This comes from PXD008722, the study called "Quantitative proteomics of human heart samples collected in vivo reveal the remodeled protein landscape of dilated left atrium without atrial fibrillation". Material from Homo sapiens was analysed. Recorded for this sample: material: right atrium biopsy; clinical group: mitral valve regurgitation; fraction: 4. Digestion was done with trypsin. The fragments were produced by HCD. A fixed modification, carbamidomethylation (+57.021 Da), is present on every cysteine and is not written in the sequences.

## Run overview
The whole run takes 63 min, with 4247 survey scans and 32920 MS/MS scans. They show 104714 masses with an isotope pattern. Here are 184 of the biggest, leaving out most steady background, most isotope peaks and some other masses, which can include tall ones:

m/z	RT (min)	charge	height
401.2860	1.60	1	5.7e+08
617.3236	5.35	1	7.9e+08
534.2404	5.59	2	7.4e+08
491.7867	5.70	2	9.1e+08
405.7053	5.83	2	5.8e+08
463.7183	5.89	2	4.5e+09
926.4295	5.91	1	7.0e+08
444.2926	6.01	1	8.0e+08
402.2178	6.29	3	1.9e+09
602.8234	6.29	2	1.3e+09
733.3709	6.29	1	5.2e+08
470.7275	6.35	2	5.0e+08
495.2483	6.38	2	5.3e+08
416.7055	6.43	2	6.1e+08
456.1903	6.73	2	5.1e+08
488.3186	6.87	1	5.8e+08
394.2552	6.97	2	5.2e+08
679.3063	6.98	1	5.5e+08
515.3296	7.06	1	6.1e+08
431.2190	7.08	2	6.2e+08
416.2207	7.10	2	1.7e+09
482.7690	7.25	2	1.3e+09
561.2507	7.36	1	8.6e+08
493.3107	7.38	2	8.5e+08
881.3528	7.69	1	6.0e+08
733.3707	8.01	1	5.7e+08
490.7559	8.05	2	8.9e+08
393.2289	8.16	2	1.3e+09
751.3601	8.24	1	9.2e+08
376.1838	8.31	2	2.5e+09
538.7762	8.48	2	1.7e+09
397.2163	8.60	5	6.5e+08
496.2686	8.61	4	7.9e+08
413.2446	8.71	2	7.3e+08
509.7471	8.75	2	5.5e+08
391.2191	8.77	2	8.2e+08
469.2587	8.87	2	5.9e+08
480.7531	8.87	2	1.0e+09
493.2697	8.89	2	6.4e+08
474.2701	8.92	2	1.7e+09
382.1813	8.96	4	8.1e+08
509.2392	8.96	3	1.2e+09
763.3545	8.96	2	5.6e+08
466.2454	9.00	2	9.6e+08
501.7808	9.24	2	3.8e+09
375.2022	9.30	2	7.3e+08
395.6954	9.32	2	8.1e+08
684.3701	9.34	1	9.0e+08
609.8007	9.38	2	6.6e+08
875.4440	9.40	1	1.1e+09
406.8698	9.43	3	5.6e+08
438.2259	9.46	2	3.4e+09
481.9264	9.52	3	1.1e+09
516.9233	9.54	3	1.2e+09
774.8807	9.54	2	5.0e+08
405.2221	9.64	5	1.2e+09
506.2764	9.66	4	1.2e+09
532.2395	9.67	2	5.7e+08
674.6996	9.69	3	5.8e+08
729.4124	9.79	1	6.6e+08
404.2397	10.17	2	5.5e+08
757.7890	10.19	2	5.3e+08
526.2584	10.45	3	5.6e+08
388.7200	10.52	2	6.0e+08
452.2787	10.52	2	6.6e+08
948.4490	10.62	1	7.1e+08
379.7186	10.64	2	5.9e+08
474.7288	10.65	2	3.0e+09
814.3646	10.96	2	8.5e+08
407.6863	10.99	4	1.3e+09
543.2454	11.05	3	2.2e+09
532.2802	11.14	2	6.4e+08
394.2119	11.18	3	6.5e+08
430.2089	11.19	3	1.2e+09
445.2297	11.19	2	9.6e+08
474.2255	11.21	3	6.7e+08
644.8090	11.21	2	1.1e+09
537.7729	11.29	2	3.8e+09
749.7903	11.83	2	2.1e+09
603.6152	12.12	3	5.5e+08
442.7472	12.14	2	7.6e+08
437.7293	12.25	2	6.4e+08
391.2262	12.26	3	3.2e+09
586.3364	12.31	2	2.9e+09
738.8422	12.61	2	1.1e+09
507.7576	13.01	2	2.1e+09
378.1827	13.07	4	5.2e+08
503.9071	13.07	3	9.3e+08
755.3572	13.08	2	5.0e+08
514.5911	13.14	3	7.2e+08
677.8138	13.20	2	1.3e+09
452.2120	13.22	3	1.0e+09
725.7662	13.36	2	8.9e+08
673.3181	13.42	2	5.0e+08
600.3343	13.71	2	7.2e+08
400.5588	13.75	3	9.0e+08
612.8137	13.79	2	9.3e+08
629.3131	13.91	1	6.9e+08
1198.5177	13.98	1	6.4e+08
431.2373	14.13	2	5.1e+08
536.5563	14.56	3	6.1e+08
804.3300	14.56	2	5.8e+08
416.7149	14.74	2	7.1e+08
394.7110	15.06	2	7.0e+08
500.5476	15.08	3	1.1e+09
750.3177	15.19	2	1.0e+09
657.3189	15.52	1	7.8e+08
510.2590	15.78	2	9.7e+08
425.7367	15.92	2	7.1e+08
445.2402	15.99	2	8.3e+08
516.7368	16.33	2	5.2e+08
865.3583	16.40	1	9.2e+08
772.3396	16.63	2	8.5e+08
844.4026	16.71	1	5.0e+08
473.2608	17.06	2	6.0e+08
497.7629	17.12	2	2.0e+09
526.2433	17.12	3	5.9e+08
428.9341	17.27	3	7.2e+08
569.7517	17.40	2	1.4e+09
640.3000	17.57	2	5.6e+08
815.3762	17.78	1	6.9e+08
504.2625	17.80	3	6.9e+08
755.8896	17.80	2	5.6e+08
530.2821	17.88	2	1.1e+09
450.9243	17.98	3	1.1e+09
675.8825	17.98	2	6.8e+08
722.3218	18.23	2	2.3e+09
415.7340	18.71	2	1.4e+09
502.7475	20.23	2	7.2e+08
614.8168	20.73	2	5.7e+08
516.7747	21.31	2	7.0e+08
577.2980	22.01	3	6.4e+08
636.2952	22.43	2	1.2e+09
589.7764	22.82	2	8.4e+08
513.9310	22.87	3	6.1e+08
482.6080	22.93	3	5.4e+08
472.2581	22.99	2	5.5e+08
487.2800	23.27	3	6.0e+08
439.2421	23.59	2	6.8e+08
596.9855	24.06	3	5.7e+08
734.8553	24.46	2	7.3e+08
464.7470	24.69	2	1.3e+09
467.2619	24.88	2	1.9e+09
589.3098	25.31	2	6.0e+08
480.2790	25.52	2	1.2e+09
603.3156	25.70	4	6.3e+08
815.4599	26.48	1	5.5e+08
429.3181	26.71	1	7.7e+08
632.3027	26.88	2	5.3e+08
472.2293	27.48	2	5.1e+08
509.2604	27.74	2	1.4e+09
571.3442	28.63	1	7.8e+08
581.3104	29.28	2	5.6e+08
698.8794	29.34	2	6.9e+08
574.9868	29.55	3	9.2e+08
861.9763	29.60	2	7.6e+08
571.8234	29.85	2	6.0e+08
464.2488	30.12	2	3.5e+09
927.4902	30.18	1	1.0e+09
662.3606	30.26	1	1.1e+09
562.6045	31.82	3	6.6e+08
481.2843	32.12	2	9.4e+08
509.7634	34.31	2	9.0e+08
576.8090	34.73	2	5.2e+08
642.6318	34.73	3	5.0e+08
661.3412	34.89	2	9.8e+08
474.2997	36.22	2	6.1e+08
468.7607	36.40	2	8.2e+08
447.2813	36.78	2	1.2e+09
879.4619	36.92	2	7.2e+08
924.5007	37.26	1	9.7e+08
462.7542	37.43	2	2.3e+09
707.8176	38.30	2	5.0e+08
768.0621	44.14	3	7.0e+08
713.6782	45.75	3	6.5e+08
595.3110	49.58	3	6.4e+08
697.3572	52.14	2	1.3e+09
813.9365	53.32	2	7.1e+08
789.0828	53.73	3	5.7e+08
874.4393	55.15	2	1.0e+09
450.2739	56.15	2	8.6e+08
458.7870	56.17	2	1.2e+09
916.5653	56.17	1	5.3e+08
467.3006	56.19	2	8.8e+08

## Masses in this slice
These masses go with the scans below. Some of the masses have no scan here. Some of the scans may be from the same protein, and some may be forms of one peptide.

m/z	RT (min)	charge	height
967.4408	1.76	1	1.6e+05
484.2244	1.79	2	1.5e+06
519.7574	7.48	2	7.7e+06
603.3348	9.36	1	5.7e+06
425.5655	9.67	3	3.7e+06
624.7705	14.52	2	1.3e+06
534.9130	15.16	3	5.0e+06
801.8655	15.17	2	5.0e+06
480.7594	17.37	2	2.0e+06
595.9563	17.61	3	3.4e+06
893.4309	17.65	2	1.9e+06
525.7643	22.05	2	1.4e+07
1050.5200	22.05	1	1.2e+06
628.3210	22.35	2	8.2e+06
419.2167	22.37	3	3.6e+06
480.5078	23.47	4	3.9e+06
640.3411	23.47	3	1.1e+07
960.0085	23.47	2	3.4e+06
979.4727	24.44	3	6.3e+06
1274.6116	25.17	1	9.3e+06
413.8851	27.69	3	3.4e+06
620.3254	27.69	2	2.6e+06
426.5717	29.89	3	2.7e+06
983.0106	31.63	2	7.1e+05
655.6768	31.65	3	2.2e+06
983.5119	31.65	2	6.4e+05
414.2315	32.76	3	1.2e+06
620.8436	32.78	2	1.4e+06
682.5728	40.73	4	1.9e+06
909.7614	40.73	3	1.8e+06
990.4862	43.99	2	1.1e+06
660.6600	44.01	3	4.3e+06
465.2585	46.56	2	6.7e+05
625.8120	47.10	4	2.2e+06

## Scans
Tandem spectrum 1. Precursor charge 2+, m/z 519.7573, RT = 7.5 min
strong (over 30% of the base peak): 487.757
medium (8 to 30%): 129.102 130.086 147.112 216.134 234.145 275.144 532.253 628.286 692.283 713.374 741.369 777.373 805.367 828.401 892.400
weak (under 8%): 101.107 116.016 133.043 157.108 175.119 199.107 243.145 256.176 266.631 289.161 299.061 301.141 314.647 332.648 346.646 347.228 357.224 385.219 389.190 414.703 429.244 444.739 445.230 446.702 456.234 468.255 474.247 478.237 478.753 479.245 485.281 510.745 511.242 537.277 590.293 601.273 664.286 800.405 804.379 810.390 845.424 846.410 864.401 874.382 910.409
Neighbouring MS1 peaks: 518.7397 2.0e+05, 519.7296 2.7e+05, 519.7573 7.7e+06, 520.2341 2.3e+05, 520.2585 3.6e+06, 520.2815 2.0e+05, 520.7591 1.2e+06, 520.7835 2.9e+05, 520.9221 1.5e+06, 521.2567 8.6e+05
Matched peaks: 147.11 y1, 234.15 y2, 347.23 y3, 256.18 b2, 385.22 b3, 532.25 b4, 266.63 b4++, 692.28 b5, 346.65 b5++, 805.37 b6, 892.40 b7, 446.70 b7++, 129.10 y1-H2O, 130.09 y1-NH3, 216.13 y2-H2O, 590.29 y5-CH4SO, 864.40 y7-H2O, 468.26 b4-CH4SO, 628.29 b5-CH4SO, 741.37 b6-CH4SO, 828.40 b7-CH4SO, 874.38 b7-H2O, 357.22 a3, 664.29 a5, 777.37 a6, 487.76 precursor-CH4SO++, 511.24 precursor-NH3++, 101.11 Imm-K, 133.04 Imm-C(cam)
Call: RVEM[Oxidation]CISK [99%]

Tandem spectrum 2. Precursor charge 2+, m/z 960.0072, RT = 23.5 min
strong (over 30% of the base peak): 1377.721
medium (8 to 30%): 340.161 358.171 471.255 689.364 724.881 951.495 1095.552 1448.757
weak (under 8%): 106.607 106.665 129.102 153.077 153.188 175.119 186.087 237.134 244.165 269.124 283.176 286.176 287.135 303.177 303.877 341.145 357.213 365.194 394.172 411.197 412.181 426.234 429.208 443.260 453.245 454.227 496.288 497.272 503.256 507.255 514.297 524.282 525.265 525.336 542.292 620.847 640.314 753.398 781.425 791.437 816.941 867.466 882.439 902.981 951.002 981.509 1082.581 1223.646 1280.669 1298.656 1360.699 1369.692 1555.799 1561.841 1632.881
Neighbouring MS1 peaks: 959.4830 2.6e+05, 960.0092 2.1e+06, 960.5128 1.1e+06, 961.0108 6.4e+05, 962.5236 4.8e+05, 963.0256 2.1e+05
Matched peaks: 175.12 y1, 303.18 y3, 503.26 y5, 640.31 y6, 753.40 y7, 882.44 y8, 981.51 y9, 1095.55 y10, 1223.65 y11, 1280.67 y12, 1377.72 y13, 689.36 y13++, 1448.76 y14, 724.88 y14++, 1561.84 y15, 781.43 y15++, 1632.88 y16, 816.94 y16++, 867.47 y17++, 902.98 y18++, 186.09 b2, 287.14 b3, 358.17 b4, 471.26 b5, 542.29 b6, 1360.70 y13-NH3, 269.12 b3-H2O, 340.16 b4-H2O, 341.15 b4-NH3, 453.25 b5-H2O, 454.23 b5-NH3, 524.28 b6-H2O, 525.27 b6-NH3, 443.26 a5, 514.30 a6, 951.00 precursor-H2O++, 951.50 precursor-NH3++, 283.18 int PGK, 286.18 int TAL, 357.21 int ATAL, 496.29 int PGKNV
Call: NATALAPGKNVEIHAEGAR [99%]

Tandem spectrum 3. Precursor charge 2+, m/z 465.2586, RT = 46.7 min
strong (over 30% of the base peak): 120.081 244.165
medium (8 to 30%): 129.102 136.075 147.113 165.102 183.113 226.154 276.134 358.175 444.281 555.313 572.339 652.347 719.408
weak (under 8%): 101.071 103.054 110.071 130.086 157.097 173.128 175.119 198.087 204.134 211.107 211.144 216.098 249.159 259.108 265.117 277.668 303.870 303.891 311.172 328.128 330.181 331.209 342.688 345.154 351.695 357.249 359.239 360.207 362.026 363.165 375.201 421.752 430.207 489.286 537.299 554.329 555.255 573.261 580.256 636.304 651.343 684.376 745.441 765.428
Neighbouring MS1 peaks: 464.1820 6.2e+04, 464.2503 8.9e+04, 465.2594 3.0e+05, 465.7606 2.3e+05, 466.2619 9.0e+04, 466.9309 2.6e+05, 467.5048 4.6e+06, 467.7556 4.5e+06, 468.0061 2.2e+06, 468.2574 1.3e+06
Matched peaks: 147.11 y1, 244.17 y2, 357.25 y3, 444.28 y4, 572.34 y5, 719.41 y6, 360.21 y6++, 211.11 b2, 358.18 b3, 573.26 b5, 129.10 y1-H2O, 130.09 y1-NH3, 226.15 y2-H2O, 554.33 y5-H2O, 555.31 y5-NH3, 277.67 y5-H2O++, 351.70 y6-NH3++, 555.26 b5-H2O, 183.11 a2, 330.18 a3, 198.09 int QS-H2O, 211.14 int LP, 216.10 int QS, 276.13 int FQ, 345.15 int FQS-H2O, 363.17 int FQS, 375.20 int VFQ, 101.07 Imm-Q, 120.08 Imm-F
Call: [Gln->pyro-Glu]-QVFQSLPK [99%]

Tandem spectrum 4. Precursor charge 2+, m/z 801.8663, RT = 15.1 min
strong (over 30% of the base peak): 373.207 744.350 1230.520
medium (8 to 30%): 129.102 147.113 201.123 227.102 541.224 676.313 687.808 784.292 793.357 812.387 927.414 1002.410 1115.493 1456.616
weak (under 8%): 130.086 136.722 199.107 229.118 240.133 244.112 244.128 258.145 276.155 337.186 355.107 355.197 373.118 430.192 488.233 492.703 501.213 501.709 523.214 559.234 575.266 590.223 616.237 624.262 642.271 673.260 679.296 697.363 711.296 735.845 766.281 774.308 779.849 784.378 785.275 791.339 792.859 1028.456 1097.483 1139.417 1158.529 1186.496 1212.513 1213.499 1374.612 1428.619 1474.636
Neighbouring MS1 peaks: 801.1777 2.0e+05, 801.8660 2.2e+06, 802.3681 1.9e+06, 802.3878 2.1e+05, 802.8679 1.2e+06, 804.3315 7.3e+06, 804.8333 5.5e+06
Matched peaks: 147.11 y1, 276.16 y2, 373.21 y3, 488.23 y4, 575.27 y5, 676.31 y6, 791.34 y7, 1374.61 y12, 687.81 y12++, 744.35 y13++, 229.12 b2, 697.36 b6, 812.39 b7, 927.41 b8, 1028.46 b9, 1115.49 b10, 1230.52 b11, 1456.62 b13, 129.10 y1-H2O, 130.09 y1-NH3, 258.15 y2-H2O, 355.20 y3-H2O, 774.31 y7-NH3, 679.30 y12-NH3++, 1097.48 b10-H2O, 1212.51 b11-H2O, 1213.50 b11-NH3, 201.12 a2, 1428.62 a13, 792.86 precursor-H2O++, 793.36 precursor-NH3++, 199.11 int PE-CO, 227.10 int PE
Call: DLPNRTDDTSDPEK [99%]

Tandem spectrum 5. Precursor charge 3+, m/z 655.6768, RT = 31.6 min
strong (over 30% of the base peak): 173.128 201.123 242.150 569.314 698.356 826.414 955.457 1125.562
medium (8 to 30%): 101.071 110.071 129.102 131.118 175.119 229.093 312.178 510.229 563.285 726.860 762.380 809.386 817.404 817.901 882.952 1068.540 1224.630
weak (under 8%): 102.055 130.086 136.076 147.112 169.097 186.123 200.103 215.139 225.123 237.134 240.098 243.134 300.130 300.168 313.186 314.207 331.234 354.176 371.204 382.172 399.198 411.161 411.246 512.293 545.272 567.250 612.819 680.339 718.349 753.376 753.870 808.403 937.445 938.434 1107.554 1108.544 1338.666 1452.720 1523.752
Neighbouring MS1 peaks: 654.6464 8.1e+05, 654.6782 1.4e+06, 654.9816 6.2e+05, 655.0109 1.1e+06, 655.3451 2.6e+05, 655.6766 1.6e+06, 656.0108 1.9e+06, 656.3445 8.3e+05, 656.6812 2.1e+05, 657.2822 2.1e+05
Matched peaks: 175.12 y1, 312.18 y2, 411.25 y3, 512.29 y4, 569.31 y5, 698.36 y6, 826.41 y7, 955.46 y8, 1068.54 y9, 1125.56 y10, 563.29 y10++, 1224.63 y11, 612.82 y11++, 1338.67 y12, 1452.72 y14, 726.86 y14++, 1523.75 y15, 762.38 y15++, 882.95 y17++, 201.12 b2, 314.21 b3, 680.34 y6-H2O, 808.40 y7-H2O, 809.39 y7-NH3, 937.45 y8-H2O, 938.43 y8-NH3, 1107.55 y10-H2O, 1108.54 y10-NH3, 718.35 y14-NH3++, 753.38 y15-H2O++, 753.87 y15-NH3++, 817.40 y16-H2O++, 817.90 y16-NH3++, 173.13 a2, 200.10 int QA, 215.14 int LE-CO, 225.12 int LE-H2O, 229.09 int GGN, 237.13 int VH, 242.15 int LQ, 243.13 int LE, 300.13 int AGGN, 313.19 int LQA, 101.07 Imm-Q, 102.06 Imm-E, 110.07 Imm-H
Call: TVLQAGGNVGLEQEGTVHR [99%]

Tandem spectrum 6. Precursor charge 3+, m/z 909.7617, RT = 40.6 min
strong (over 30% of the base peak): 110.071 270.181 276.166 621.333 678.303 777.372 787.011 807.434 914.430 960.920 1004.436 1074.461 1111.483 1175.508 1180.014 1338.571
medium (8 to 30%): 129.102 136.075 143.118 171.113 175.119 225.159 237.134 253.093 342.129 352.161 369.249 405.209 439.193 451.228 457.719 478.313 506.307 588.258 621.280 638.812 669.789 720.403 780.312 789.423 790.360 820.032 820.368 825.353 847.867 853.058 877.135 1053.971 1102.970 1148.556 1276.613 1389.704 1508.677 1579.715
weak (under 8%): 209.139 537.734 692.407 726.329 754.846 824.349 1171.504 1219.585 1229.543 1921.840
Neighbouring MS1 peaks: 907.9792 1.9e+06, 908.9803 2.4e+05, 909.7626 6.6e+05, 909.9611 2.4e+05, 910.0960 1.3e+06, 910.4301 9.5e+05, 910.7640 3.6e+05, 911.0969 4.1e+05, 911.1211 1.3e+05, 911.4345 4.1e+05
Matched peaks: 175.12 y1, 276.17 y2, 405.21 y3, 621.28 y5, 678.30 y6, 777.37 y7, 914.43 y8, 457.72 y8++, 1074.46 y9, 537.73 y9++, 1175.51 y10, 588.26 y10++, 1338.57 y11, 669.79 y11++, 726.33 y12++, 1508.68 y13, 754.85 y13++, 1579.72 y14, 790.36 y14++, 847.87 y15++, 960.92 y17++, 1004.44 y18++, 1053.97 y19++, 1111.48 y20++, 1180.01 y21++, 1229.54 y22++, 820.03 y22+++, 853.06 y23+++, 171.11 b2, 270.18 b3, 369.25 b4, 506.31 b5, 621.33 b6, 720.40 b7, 807.43 b8, 1148.56 b11, 1219.59 b12, 1276.61 b13, 638.81 b13++, 1389.70 b14, 1102.97 y20-NH3++, 1171.50 y21-NH3++, 789.42 b8-H2O, 143.12 a2, 478.31 a5, 692.41 a7, 209.14 int VH-CO, 237.13 int VH, 253.09 int HD, 342.13 int PED, 352.16 int VHD, 439.19 int HDVS, 451.23 int VVHD, 110.07 Imm-H, 136.08 Imm-Y, 820.37 y22+++ 13C
Call: GLVVHDVSPEDAGLYTCHVGSEETR [99%]

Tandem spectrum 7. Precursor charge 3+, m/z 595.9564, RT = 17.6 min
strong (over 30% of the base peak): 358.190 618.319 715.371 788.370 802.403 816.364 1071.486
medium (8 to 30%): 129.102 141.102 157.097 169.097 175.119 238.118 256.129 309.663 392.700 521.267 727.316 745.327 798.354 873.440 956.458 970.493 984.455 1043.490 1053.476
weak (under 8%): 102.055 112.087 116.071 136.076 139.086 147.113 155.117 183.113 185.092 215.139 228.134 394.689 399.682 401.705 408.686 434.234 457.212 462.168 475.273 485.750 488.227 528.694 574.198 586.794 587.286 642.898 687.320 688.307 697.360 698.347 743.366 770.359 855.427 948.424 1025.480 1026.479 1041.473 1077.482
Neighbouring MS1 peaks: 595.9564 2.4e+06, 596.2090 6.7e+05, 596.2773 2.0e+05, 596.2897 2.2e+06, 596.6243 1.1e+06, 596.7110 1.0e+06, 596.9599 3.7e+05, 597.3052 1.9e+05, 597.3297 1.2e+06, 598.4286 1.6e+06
Matched peaks: 175.12 y1, 434.23 y4, 521.27 y5, 618.32 y6, 309.66 y6++, 715.37 y7, 358.19 y7++, 802.40 y8, 401.71 y8++, 873.44 y9, 970.49 y10, 485.75 y10++, 488.23 b4, 688.31 b6, 745.33 b7, 816.36 b8, 408.69 b8++, 457.21 b9++, 984.46 b10, 1071.49 b11, 697.36 y7-H2O, 698.35 y7-NH3, 392.70 y8-H2O++, 855.43 y9-H2O, 727.32 b7-H2O, 798.35 b8-H2O, 399.68 b8-H2O++, 1053.48 b11-H2O, 102.06 a1, 788.37 a8, 956.46 a10, 1043.49 a11, 141.10 int AP-CO, 157.10 int SP-CO, 169.10 int AP, 185.09 int SP, 238.12 int PAS-H2O, 256.13 int PAS, 112.09 Imm-R-NH3
Call: EAMRAEGAPASPPSTGTR [99%]

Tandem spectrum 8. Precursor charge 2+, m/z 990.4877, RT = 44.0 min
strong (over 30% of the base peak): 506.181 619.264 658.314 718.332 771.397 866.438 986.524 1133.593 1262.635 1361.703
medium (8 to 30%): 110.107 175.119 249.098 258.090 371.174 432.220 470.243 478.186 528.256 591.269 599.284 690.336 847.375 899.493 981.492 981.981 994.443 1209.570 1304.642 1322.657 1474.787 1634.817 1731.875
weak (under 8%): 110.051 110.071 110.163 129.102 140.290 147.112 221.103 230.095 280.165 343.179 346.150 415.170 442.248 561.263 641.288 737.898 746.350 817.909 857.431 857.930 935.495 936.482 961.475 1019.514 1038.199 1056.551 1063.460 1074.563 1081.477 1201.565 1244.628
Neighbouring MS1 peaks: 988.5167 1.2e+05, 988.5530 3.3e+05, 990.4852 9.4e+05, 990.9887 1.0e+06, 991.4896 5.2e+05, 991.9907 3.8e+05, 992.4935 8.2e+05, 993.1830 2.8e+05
Matched peaks: 175.12 y1, 432.22 y3, 561.26 y4, 658.31 y5, 771.40 y6, 899.49 y7, 986.52 y8, 1133.59 y9, 1262.64 y10, 1361.70 y11, 1474.79 y12, 737.90 y12++, 1634.82 y13, 817.91 y13++, 1731.88 y14, 866.44 y14++, 249.10 b2, 346.15 b3, 506.18 b4, 619.26 b5, 718.33 b6, 847.38 b7, 994.44 b8, 1081.48 b9, 1209.57 b10, 1322.66 b11, 641.29 y5-NH3, 1244.63 y10-H2O, 857.43 y14-H2O++, 857.93 y14-NH3++, 1063.46 b9-H2O, 1304.64 b11-H2O, 221.10 a2, 478.19 a4, 591.27 a5, 690.34 a6, 230.10 int PC-CO, 258.09 int PC, 371.17 int PCL, 470.24 int PCLV, 599.28 int PCLVE, 746.35 int PCLVEF, 110.07 Imm-H
Call: [Gln->pyro-Glu]-QHPCLVEFSKLPEQER [99%]

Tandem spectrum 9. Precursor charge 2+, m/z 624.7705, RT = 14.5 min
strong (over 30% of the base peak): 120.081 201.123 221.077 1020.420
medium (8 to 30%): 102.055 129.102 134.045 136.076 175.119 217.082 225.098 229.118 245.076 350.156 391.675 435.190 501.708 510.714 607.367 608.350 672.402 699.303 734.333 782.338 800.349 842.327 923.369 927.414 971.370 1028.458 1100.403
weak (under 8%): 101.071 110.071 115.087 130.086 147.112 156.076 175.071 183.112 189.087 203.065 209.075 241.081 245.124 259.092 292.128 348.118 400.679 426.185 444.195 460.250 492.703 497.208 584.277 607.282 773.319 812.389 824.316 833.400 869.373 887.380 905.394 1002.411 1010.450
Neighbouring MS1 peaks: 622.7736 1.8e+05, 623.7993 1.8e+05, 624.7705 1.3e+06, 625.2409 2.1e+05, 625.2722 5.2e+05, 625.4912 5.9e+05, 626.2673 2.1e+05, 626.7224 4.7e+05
Relative to scan 4, the neutral mass is about 354.19 Da lighter. The peaks in common include that scan's b2, b7, b8 and b9. Shifted by that mass, divided by the ion's charge: that scan's y4 to 134.05 (y1 here), y5 to 221.08 (y2 here), y12 to 1020.42 (y9 here), y12++ to 510.71 (y9++ here).
Matched peaks: 134.05 y1, 221.08 y2, 923.37 y8, 1020.42 y9, 510.71 y9++, 229.12 b2, 812.39 b7, 927.41 b8, 1028.46 b9, 203.07 y2-H2O, 1002.41 y9-H2O, 501.71 y9-H2O++, 1010.45 b9-H2O, 201.12 a2, 189.09 int TS, 217.08 int TD, 584.28 int PNRTD, 699.30 int PNRTDD
Call: DLPNRTDDTSD [99%]

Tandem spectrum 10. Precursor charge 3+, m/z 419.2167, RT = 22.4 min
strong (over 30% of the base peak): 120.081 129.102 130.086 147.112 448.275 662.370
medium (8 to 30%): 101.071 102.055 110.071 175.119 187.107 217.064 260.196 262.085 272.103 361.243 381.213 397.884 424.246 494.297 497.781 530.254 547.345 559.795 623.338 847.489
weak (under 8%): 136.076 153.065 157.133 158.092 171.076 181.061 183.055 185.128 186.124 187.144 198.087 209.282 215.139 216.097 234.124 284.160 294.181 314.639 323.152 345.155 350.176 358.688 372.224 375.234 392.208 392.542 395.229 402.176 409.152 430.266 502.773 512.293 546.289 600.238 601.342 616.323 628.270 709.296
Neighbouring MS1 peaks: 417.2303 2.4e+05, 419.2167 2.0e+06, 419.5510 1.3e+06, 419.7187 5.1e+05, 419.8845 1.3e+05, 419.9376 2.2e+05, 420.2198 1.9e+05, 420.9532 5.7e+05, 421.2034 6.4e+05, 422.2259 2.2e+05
Matched peaks: 147.11 y1, 260.20 y2, 361.24 y3, 448.28 y4, 547.35 y5, 662.37 y6, 847.49 y8, 424.25 y8++, 497.78 y9++, 262.09 b2, 409.15 b3, 709.30 b6, 129.10 y1-H2O, 130.09 y1-NH3, 430.27 y4-H2O, 546.29 y10-NH3++, 198.09 b2-CH4SO, 345.16 b3-CH4SO, 402.18 b4-CH4SO, 397.88 precursor-CH4SO+++, 186.12 int GK, 187.11 int VS, 187.14 int TL-CO, 215.14 int TL, 120.08 Imm-F
Call: M[Oxidation]NFGKDVSTLK [99%]

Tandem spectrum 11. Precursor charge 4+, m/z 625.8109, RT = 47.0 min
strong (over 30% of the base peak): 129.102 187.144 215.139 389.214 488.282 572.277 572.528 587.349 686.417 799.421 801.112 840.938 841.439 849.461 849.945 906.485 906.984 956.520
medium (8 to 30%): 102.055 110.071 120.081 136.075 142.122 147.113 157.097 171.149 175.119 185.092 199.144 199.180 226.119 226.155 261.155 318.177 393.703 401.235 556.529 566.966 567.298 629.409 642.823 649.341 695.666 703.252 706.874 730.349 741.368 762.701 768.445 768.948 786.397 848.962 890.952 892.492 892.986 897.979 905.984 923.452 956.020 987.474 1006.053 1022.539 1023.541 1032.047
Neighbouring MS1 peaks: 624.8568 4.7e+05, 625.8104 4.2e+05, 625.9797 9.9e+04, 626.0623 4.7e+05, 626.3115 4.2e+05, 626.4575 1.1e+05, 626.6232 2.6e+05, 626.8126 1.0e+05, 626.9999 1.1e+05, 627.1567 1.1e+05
Matched peaks: 175.12 y1, 649.34 y5, 786.40 y6, 393.70 y6++, 642.82 y11++, 706.87 y12++, 987.47 y17++, 730.35 y19+++, 762.70 y20+++, 572.28 y20++++, 215.14 b2, 187.14 a2, 102.06 Imm-E, 110.07 Imm-H, 572.53 y20++++ 13C
Call: LTPSQEAM[Oxidation]VDKLAENAHNVW[Trp->Kynurenin]AR [35%]; none of these [65%]

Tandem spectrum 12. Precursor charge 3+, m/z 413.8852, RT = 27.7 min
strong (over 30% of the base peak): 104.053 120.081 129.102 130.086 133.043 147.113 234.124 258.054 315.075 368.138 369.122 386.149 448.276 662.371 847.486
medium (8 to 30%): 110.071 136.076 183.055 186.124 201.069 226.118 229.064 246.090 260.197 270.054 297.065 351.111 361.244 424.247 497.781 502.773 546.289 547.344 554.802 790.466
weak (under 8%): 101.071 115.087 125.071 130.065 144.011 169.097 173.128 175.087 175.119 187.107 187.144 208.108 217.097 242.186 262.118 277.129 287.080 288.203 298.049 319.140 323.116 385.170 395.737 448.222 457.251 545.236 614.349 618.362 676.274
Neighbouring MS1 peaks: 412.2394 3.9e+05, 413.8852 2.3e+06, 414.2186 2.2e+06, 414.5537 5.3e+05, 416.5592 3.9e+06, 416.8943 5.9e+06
Relative to scan 10, this peptide measures about 15.99 Da lighter. Recurring here: scan 10's y2, y3, y4, y5, y6, y8, y8++ and y9++. Moved by the same mass: scan 10's b2 to 246.09.
Matched peaks: 147.11 y1, 260.20 y2, 361.24 y3, 448.28 y4, 547.34 y5, 662.37 y6, 790.47 y7, 395.74 y7++, 847.49 y8, 424.25 y8++, 497.78 y9++, 554.80 y10++, 246.09 b2, 129.10 y1-H2O, 130.09 y1-NH3, 242.19 y2-H2O, 546.29 y10-NH3++, 229.06 b2-NH3, 676.27 b6-NH3, 319.14 int NFG, 104.05 Imm-M, 120.08 Imm-F
Call: MNFGKDVSTLK [99%]

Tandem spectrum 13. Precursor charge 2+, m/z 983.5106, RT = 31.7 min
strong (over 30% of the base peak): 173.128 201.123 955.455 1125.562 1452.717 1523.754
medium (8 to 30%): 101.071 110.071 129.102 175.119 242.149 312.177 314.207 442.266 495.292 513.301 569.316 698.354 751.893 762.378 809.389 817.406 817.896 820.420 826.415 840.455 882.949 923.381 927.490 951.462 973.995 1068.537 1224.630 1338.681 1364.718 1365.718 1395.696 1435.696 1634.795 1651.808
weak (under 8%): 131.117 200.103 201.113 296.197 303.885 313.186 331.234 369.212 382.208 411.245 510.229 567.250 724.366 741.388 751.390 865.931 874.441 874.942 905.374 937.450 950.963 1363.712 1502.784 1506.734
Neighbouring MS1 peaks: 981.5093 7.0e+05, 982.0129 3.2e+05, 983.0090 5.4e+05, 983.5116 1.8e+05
Matched peaks: 175.12 y1, 312.18 y2, 411.25 y3, 569.32 y5, 698.35 y6, 826.42 y7, 955.46 y8, 1068.54 y9, 1125.56 y10, 1224.63 y11, 1338.68 y12, 1395.70 y13, 1452.72 y14, 1523.75 y15, 762.38 y15++, 1651.81 y16, 882.95 y17++, 201.12 b2, 314.21 b3, 442.27 b4, 513.30 b5, 741.39 b8, 840.46 b9, 809.39 y7-NH3, 937.45 y8-H2O, 1506.73 y15-NH3, 1634.80 y16-NH3, 817.41 y16-H2O++, 817.90 y16-NH3++, 874.44 y17-NH3++, 296.20 b3-H2O, 495.29 b5-H2O, 724.37 b8-NH3, 173.13 a2, 974.00 precursor-H2O++, 200.10 int QA, 242.15 int LQ, 313.19 int LQA, 101.07 Imm-Q, 110.07 Imm-H, 874.94 y17-NH3++ 13C
Call: TVLQAGGNVGLEQEGTVHR as its M+1 isotope [99%]

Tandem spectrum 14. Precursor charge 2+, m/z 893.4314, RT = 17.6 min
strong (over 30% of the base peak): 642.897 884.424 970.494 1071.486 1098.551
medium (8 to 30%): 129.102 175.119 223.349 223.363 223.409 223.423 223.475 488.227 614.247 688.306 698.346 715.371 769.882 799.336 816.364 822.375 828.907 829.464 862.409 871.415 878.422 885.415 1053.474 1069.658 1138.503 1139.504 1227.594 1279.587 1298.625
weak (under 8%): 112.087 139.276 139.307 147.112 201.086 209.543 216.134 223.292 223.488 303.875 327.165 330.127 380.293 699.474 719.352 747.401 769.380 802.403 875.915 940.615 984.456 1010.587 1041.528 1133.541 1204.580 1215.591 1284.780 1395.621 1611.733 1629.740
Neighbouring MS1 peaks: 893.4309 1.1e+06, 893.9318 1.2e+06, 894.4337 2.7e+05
Same neutral mass as scan 7, in a different charge state and at about the same time. Recurring here: scan 7's b6, b8, b10, b11, y1, y7, y8 and y10.
Matched peaks: 175.12 y1, 715.37 y7, 802.40 y8, 970.49 y10, 1041.53 y11, 1098.55 y12, 1227.59 y13, 1298.63 y14, 828.91 y17++, 201.09 b2, 488.23 b4, 688.31 b6, 816.36 b8, 984.46 b10, 1071.49 b11, 1611.73 b17, 698.35 y7-NH3, 719.35 y15-NH3++, 799.34 b8-NH3, 1053.47 b11-H2O, 884.42 precursor-H2O++, 327.17 int APAS, 112.09 Imm-R-NH3
Call: EAMRAEGAPASPPSTGTR [99%]

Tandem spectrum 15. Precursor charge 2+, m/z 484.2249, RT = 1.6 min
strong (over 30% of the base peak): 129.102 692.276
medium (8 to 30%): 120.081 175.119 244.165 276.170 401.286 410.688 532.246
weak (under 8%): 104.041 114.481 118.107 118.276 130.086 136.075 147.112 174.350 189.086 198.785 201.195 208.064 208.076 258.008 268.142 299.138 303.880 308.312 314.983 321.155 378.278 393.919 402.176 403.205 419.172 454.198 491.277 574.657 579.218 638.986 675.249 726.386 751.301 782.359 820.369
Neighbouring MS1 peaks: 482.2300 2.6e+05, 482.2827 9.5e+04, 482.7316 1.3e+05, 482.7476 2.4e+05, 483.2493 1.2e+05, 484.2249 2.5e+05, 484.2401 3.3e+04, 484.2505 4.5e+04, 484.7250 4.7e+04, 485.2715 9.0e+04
Matched peaks: 175.12 y1, 403.21 y3, 532.25 y4, 692.28 y5, 820.37 y6, 410.69 y6++, 276.17 b2, 675.25 y5-NH3, 402.18 y6-NH3++, 419.17 b3-NH3, 120.08 Imm-F
Call: FKCENNR [98%]

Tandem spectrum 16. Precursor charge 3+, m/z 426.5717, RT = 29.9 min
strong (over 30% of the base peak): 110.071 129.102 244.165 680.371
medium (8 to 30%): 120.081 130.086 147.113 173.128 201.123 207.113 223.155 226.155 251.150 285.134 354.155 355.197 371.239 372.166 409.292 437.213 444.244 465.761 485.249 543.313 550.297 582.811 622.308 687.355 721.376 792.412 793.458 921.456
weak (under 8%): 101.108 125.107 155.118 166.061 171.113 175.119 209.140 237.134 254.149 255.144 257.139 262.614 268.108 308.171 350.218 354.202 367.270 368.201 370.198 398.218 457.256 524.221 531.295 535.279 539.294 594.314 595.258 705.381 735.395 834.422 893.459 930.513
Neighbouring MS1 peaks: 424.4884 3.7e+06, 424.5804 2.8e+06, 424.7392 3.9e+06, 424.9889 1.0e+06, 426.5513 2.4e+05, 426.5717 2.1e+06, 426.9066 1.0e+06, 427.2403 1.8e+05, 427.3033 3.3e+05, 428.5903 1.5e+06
Matched peaks: 147.11 y1, 244.17 y2, 444.24 y4, 543.31 y5, 680.37 y6, 793.46 y7, 930.51 y8, 465.76 y8++, 539.29 y9++, 582.81 y10++, 201.12 b2, 485.25 b4, 735.40 b6, 368.20 b6++, 129.10 y1-H2O, 130.09 y1-NH3, 226.16 y2-H2O, 355.20 y3-H2O, 173.13 a2, 457.26 a4, 171.11 int VA, 209.14 int HV-CO, 223.16 int HL-CO, 237.13 int HV, 251.15 int HL, 257.14 int FH-CO, 285.13 int FH, 308.17 int HVA, 350.22 int LHV, 354.16 int SFH-H2O, 372.17 int SFH, 398.22 int FHL, 437.21 int HVAE, 535.28 int FHLH, 101.11 Imm-K, 110.07 Imm-H, 120.08 Imm-F
Call: LSFHLHVAEPK [99%]

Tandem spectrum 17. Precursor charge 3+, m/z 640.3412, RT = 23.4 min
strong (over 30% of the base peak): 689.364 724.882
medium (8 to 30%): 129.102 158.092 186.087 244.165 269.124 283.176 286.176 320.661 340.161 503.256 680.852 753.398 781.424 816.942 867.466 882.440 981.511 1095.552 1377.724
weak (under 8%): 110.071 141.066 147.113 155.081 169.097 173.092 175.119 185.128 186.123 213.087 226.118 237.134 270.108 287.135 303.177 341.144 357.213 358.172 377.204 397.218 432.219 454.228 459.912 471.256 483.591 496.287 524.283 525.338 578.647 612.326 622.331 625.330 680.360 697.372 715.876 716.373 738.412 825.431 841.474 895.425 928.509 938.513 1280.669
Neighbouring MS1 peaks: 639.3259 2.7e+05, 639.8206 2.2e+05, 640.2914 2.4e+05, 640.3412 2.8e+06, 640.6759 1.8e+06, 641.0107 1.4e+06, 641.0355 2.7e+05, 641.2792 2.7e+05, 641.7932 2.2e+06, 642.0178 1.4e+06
The same neutral mass as scan 2, at another charge and at about the same time. Shared peaks include scan 2's y10, y12, y13, y13++, y14++, y15++, y16++ and y17++.
Matched peaks: 175.12 y1, 303.18 y3, 432.22 y4, 503.26 y5, 320.66 y6++, 753.40 y7, 377.20 y7++, 882.44 y8, 981.51 y9, 1095.55 y10, 612.33 y11++, 1280.67 y12, 1377.72 y13, 689.36 y13++, 724.88 y14++, 781.42 y15++, 816.94 y16++, 867.47 y17++, 578.65 y17+++, 186.09 b2, 287.14 b3, 358.17 b4, 471.26 b5, 938.51 b10, 680.36 y13-H2O++, 680.85 y13-NH3++, 715.88 y14-H2O++, 716.37 y14-NH3++, 269.12 b3-H2O, 270.11 b3-NH3, 340.16 b4-H2O, 341.14 b4-NH3, 454.23 b5-NH3, 524.28 b6-H2O, 158.09 a2, 155.08 int PG, 169.10 int AP, 173.09 int AT, 185.13 int AL, 186.12 int GK, 226.12 int APG, 283.18 int PGK, 286.18 int TAL, 357.21 int ATAL, 397.22 int PGKN, 496.29 int PGKNV, 625.33 int PGKNVE, 110.07 Imm-H
Call: NATALAPGKNVEIHAEGAR [99%]

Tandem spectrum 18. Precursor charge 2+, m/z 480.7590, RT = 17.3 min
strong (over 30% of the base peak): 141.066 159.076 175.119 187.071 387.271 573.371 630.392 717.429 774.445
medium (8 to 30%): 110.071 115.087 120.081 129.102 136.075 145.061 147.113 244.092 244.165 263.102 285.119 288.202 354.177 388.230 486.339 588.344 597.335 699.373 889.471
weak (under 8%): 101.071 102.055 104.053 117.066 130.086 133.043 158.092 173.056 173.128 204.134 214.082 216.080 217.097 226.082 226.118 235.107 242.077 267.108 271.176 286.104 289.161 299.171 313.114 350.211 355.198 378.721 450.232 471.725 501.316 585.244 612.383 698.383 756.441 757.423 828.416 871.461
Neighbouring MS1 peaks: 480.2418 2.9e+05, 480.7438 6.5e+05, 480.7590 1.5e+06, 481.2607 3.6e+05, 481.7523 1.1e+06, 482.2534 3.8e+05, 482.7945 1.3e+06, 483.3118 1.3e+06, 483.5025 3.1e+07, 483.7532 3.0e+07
Matched peaks: 175.12 y1, 288.20 y2, 387.27 y3, 486.34 y4, 573.37 y5, 630.39 y6, 717.43 y7, 774.45 y8, 889.47 y9, 187.07 b2, 244.09 b3, 158.09 y1-NH3, 271.18 y2-NH3, 612.38 y6-H2O, 350.21 y7-H2O++, 756.44 y8-H2O, 757.42 y8-NH3, 378.72 y8-H2O++, 871.46 y9-H2O, 226.08 b3-H2O, 313.11 b4-H2O, 159.08 a2, 117.07 int GS-CO, 145.06 int GS, 173.06 int DG
Call: ADGSGSVVLR [99%]

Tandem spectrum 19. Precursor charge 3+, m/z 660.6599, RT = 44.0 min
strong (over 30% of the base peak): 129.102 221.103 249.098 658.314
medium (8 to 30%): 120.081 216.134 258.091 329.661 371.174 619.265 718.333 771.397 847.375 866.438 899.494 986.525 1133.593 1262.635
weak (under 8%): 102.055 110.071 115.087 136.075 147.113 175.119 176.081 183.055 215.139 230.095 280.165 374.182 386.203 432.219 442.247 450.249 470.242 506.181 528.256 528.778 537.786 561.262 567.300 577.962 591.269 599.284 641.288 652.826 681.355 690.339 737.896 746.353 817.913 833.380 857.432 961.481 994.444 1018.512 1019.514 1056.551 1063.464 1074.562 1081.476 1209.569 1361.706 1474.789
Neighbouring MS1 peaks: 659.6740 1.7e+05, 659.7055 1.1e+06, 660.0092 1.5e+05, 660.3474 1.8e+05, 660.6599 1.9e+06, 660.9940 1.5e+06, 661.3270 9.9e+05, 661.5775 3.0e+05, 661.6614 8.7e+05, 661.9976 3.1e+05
Same neutral mass as scan 8, in a different charge state and at about the same time. The peaks in common include scan 8's y8, y9, y10, y11, y12, y12++, y13++ and y14++.
Matched peaks: 175.12 y1, 432.22 y3, 561.26 y4, 658.31 y5, 329.66 y5++, 771.40 y6, 386.20 y6++, 899.49 y7, 450.25 y7++, 986.53 y8, 1133.59 y9, 567.30 y9++, 1262.64 y10, 1361.71 y11, 681.36 y11++, 1474.79 y12, 737.90 y12++, 817.91 y13++, 866.44 y14++, 577.96 y14+++, 249.10 b2, 506.18 b4, 619.27 b5, 718.33 b6, 847.38 b7, 994.44 b8, 1081.48 b9, 1209.57 b10, 641.29 y5-NH3, 857.43 y14-H2O++, 1063.46 b9-H2O, 652.83 b11-H2O++, 221.10 a2, 591.27 a5, 690.34 a6, 216.13 int SK, 230.10 int PC-CO, 258.09 int PC, 371.17 int PCL, 470.24 int PCLV, 599.28 int PCLVE, 746.35 int PCLVEF, 102.06 Imm-E, 110.07 Imm-H, 120.08 Imm-F
Call: [Gln->pyro-Glu]-QHPCLVEFSKLPEQER [99%]

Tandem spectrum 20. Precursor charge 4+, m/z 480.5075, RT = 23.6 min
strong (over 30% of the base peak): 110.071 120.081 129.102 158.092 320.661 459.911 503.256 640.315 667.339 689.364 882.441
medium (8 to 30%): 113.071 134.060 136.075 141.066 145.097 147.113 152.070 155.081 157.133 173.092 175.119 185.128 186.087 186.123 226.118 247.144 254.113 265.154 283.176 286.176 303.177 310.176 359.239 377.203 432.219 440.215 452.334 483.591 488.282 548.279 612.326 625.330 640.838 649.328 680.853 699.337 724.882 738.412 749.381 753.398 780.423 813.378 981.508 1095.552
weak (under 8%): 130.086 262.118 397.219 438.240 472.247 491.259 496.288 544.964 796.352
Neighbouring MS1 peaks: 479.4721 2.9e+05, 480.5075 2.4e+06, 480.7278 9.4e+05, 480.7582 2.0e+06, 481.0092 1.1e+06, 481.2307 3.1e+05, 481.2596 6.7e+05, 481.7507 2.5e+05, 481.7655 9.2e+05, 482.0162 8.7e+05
The same neutral mass as scan 17, in a different charge state and at about the same time. Recurring here: that scan's y7, y7++, y8, y9, y10, y11++, y13++ and y14++.
Matched peaks: 175.12 y1, 303.18 y3, 432.22 y4, 503.26 y5, 640.32 y6, 320.66 y6++, 753.40 y7, 377.20 y7++, 882.44 y8, 981.51 y9, 491.26 y9++, 1095.55 y10, 548.28 y10++, 612.33 y11++, 640.84 y12++, 689.36 y13++, 459.91 y13+++, 724.88 y14++, 483.59 y14+++, 544.96 y16+++, 186.09 b2, 680.85 y13-NH3++, 158.09 a2, 145.10 int AT-CO, 155.08 int PG, 157.13 int AL-CO, 173.09 int AT, 185.13 int AL, 186.12 int GK, 226.12 int APG, 283.18 int PGK, 286.18 int TAL, 397.22 int PGKN, 496.29 int PGKNV, 625.33 int PGKNVE, 110.07 Imm-H
Call: NATALAPGKNVEIHAEGAR [99%]

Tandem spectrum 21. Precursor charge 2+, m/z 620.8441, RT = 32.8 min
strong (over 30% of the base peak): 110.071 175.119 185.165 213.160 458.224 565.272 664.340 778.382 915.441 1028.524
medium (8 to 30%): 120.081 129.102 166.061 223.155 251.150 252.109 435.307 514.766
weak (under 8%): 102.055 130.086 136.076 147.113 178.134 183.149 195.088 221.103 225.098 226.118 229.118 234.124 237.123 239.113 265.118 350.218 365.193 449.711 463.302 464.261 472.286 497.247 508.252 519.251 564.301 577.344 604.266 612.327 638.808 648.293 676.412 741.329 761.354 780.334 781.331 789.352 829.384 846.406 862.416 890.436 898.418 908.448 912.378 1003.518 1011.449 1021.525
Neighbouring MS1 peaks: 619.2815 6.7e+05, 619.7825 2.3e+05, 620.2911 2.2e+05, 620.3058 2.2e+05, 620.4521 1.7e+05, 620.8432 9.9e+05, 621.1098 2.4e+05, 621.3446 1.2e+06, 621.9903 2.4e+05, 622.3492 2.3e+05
Matched peaks: 175.12 y1, 508.25 y4, 565.27 y5, 664.34 y6, 778.38 y7, 915.44 y8, 458.22 y8++, 1028.52 y9, 514.77 y9++, 564.30 y10++, 213.16 b2, 463.30 b4, 577.34 b5, 676.41 b6, 761.35 y7-NH3, 898.42 y8-NH3, 449.71 y8-NH3++, 185.17 a2, 435.31 a4, 612.33 precursor-NH3++, 223.16 int LH-CO, 251.15 int LH, 252.11 int HN, 350.22 int VLH, 365.19 int LHN, 464.26 int VLHN, 110.07 Imm-H, 120.08 Imm-F
Call: LVLHNVGFADR [99%]

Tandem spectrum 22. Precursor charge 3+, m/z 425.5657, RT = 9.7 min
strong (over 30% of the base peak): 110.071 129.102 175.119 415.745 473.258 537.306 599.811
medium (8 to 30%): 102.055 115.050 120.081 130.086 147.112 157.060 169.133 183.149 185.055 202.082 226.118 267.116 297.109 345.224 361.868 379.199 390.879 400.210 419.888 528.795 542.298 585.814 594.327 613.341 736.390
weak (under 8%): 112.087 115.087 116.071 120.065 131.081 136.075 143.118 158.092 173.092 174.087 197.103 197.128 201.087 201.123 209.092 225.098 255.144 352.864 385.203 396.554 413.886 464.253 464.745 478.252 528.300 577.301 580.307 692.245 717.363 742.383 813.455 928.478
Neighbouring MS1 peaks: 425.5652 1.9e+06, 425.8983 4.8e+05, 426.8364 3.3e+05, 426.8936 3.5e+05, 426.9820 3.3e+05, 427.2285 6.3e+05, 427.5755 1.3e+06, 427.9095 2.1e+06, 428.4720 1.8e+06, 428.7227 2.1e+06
Matched peaks: 175.12 y1, 345.22 y3, 415.75 y7++, 473.26 y8++, 537.31 y9++, 594.33 y10++, 396.55 y10+++, 202.08 b2, 158.09 y1-NH3, 613.34 y5-NH3, 813.46 y7-NH3, 928.48 y8-NH3, 464.25 y8-H2O++, 464.75 y8-NH3++, 528.30 y9-H2O++, 528.80 y9-NH3++, 585.81 y10-NH3++, 185.06 b2-NH3, 174.09 a2, 419.89 precursor-NH3+++, 173.09 int EA-CO, 201.09 int EA, 201.12 int SL, 102.06 Imm-E, 112.09 Imm-R-NH3
Call: SNKDSLREAVR [99%]

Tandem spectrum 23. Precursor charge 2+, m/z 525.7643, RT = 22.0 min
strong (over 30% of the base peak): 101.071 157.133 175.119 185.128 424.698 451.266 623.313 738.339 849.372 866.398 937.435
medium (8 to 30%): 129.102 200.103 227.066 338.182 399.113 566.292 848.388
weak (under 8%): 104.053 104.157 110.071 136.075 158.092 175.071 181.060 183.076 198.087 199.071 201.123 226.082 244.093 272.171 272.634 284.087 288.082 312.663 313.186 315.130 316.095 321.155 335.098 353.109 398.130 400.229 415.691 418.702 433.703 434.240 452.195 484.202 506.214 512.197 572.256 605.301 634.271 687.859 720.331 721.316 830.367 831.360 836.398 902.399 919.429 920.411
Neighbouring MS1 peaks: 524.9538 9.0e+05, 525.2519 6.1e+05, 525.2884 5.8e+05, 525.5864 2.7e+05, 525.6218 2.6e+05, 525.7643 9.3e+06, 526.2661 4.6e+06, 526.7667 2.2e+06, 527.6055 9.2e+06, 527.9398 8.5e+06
Matched peaks: 175.12 y1, 338.18 y2, 451.27 y3, 566.29 y4, 623.31 y5, 738.34 y6, 866.40 y7, 433.70 y7++, 937.44 y8, 185.13 b2, 313.19 b3, 158.09 y1-NH3, 321.16 y2-NH3, 434.24 y3-NH3, 605.30 y5-H2O, 720.33 y6-H2O, 721.32 y6-NH3, 848.39 y7-H2O, 849.37 y7-NH3, 424.70 y7-H2O++, 919.43 y8-H2O, 920.41 y8-NH3, 157.13 a2, 200.10 int AQ, 244.09 int QD, 288.08 int DGD, 315.13 int AQD, 101.07 Imm-Q, 136.08 Imm-Y
Call: LAQDGDLYR [99%]

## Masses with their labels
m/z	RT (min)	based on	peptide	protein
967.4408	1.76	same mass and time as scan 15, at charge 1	FKCENNR	LRP1
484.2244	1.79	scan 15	FKCENNR	LRP1
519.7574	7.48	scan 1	RVEM[Oxidation]CISK	OBSCN
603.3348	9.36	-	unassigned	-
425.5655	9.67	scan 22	SNKDSLREAVR	RYR2
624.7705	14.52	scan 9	DLPNRTDDTSD	RYR2
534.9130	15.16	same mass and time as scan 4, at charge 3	DLPNRTDDTSDPEK	RYR2
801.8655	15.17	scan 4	DLPNRTDDTSDPEK	RYR2
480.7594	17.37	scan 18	ADGSGSVVLR	LRP1
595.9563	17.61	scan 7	EAMRAEGAPASPPSTGTR	OBSCN
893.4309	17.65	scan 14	EAMRAEGAPASPPSTGTR	OBSCN
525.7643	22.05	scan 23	LAQDGDLYR	OBSCN
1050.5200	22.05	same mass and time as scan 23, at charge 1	LAQDGDLYR	OBSCN
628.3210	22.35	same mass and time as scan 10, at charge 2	M[Oxidation]NFGKDVSTLK	RYR2
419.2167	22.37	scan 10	M[Oxidation]NFGKDVSTLK	RYR2
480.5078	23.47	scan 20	NATALAPGKNVEIHAEGAR	OBSCN
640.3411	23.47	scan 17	NATALAPGKNVEIHAEGAR	OBSCN
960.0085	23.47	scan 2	NATALAPGKNVEIHAEGAR	OBSCN
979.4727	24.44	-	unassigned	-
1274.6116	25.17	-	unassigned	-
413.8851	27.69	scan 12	MNFGKDVSTLK	RYR2
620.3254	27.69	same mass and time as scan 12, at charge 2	MNFGKDVSTLK	RYR2
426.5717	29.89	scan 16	LSFHLHVAEPK	OBSCN
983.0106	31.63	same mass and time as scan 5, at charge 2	TVLQAGGNVGLEQEGTVHR	OBSCN
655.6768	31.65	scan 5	TVLQAGGNVGLEQEGTVHR	OBSCN
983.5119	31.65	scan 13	TVLQAGGNVGLEQEGTVHR as its M+1 isotope	OBSCN
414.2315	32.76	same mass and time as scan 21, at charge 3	LVLHNVGFADR	OBSCN
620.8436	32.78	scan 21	LVLHNVGFADR	OBSCN
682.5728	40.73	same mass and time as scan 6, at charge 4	GLVVHDVSPEDAGLYTCHVGSEETR	OBSCN
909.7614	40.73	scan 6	GLVVHDVSPEDAGLYTCHVGSEETR	OBSCN
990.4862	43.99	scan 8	[Gln->pyro-Glu]-QHPCLVEFSKLPEQER	RYR2
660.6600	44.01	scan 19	[Gln->pyro-Glu]-QHPCLVEFSKLPEQER	RYR2
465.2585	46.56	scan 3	[Gln->pyro-Glu]-QVFQSLPK	DNAJC19
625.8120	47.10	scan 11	LTPSQEAM[Oxidation]VDKLAENAHNVW[Trp->Kynurenin]AR (only a guess)	RYR2, if the peptide is right

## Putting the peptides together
- Scans 1, 2, 5, 6, 7, 13, 14, 16, 17, 20, 21 and 23: 8 peptides of Obscurin (OBSCN, Q5VST9). These scans cover residues 58-66, 228-245, 1521-1531, 2023-2041, 2044-2054, 2417-2435, 2702-2726 and 5097-5104 of its 7968 residues.
- Scans 4, 8, 9, 10, 12, 19 and 22: 5 peptides of Ryanodine receptor 2 (RYR2, Q92736). These scans cover residues 914-929, 1045-1055, 1215-1225 and 3533-3546 of its 4967 residues. Scan 11 may belong here too.
- Scans 15 and 18: 2 peptides of Prolow-density lipoprotein receptor-related protein 1 (LRP1, Q07954). These scans cover residues 900-906 and 1815-1824 of its 4544 residues.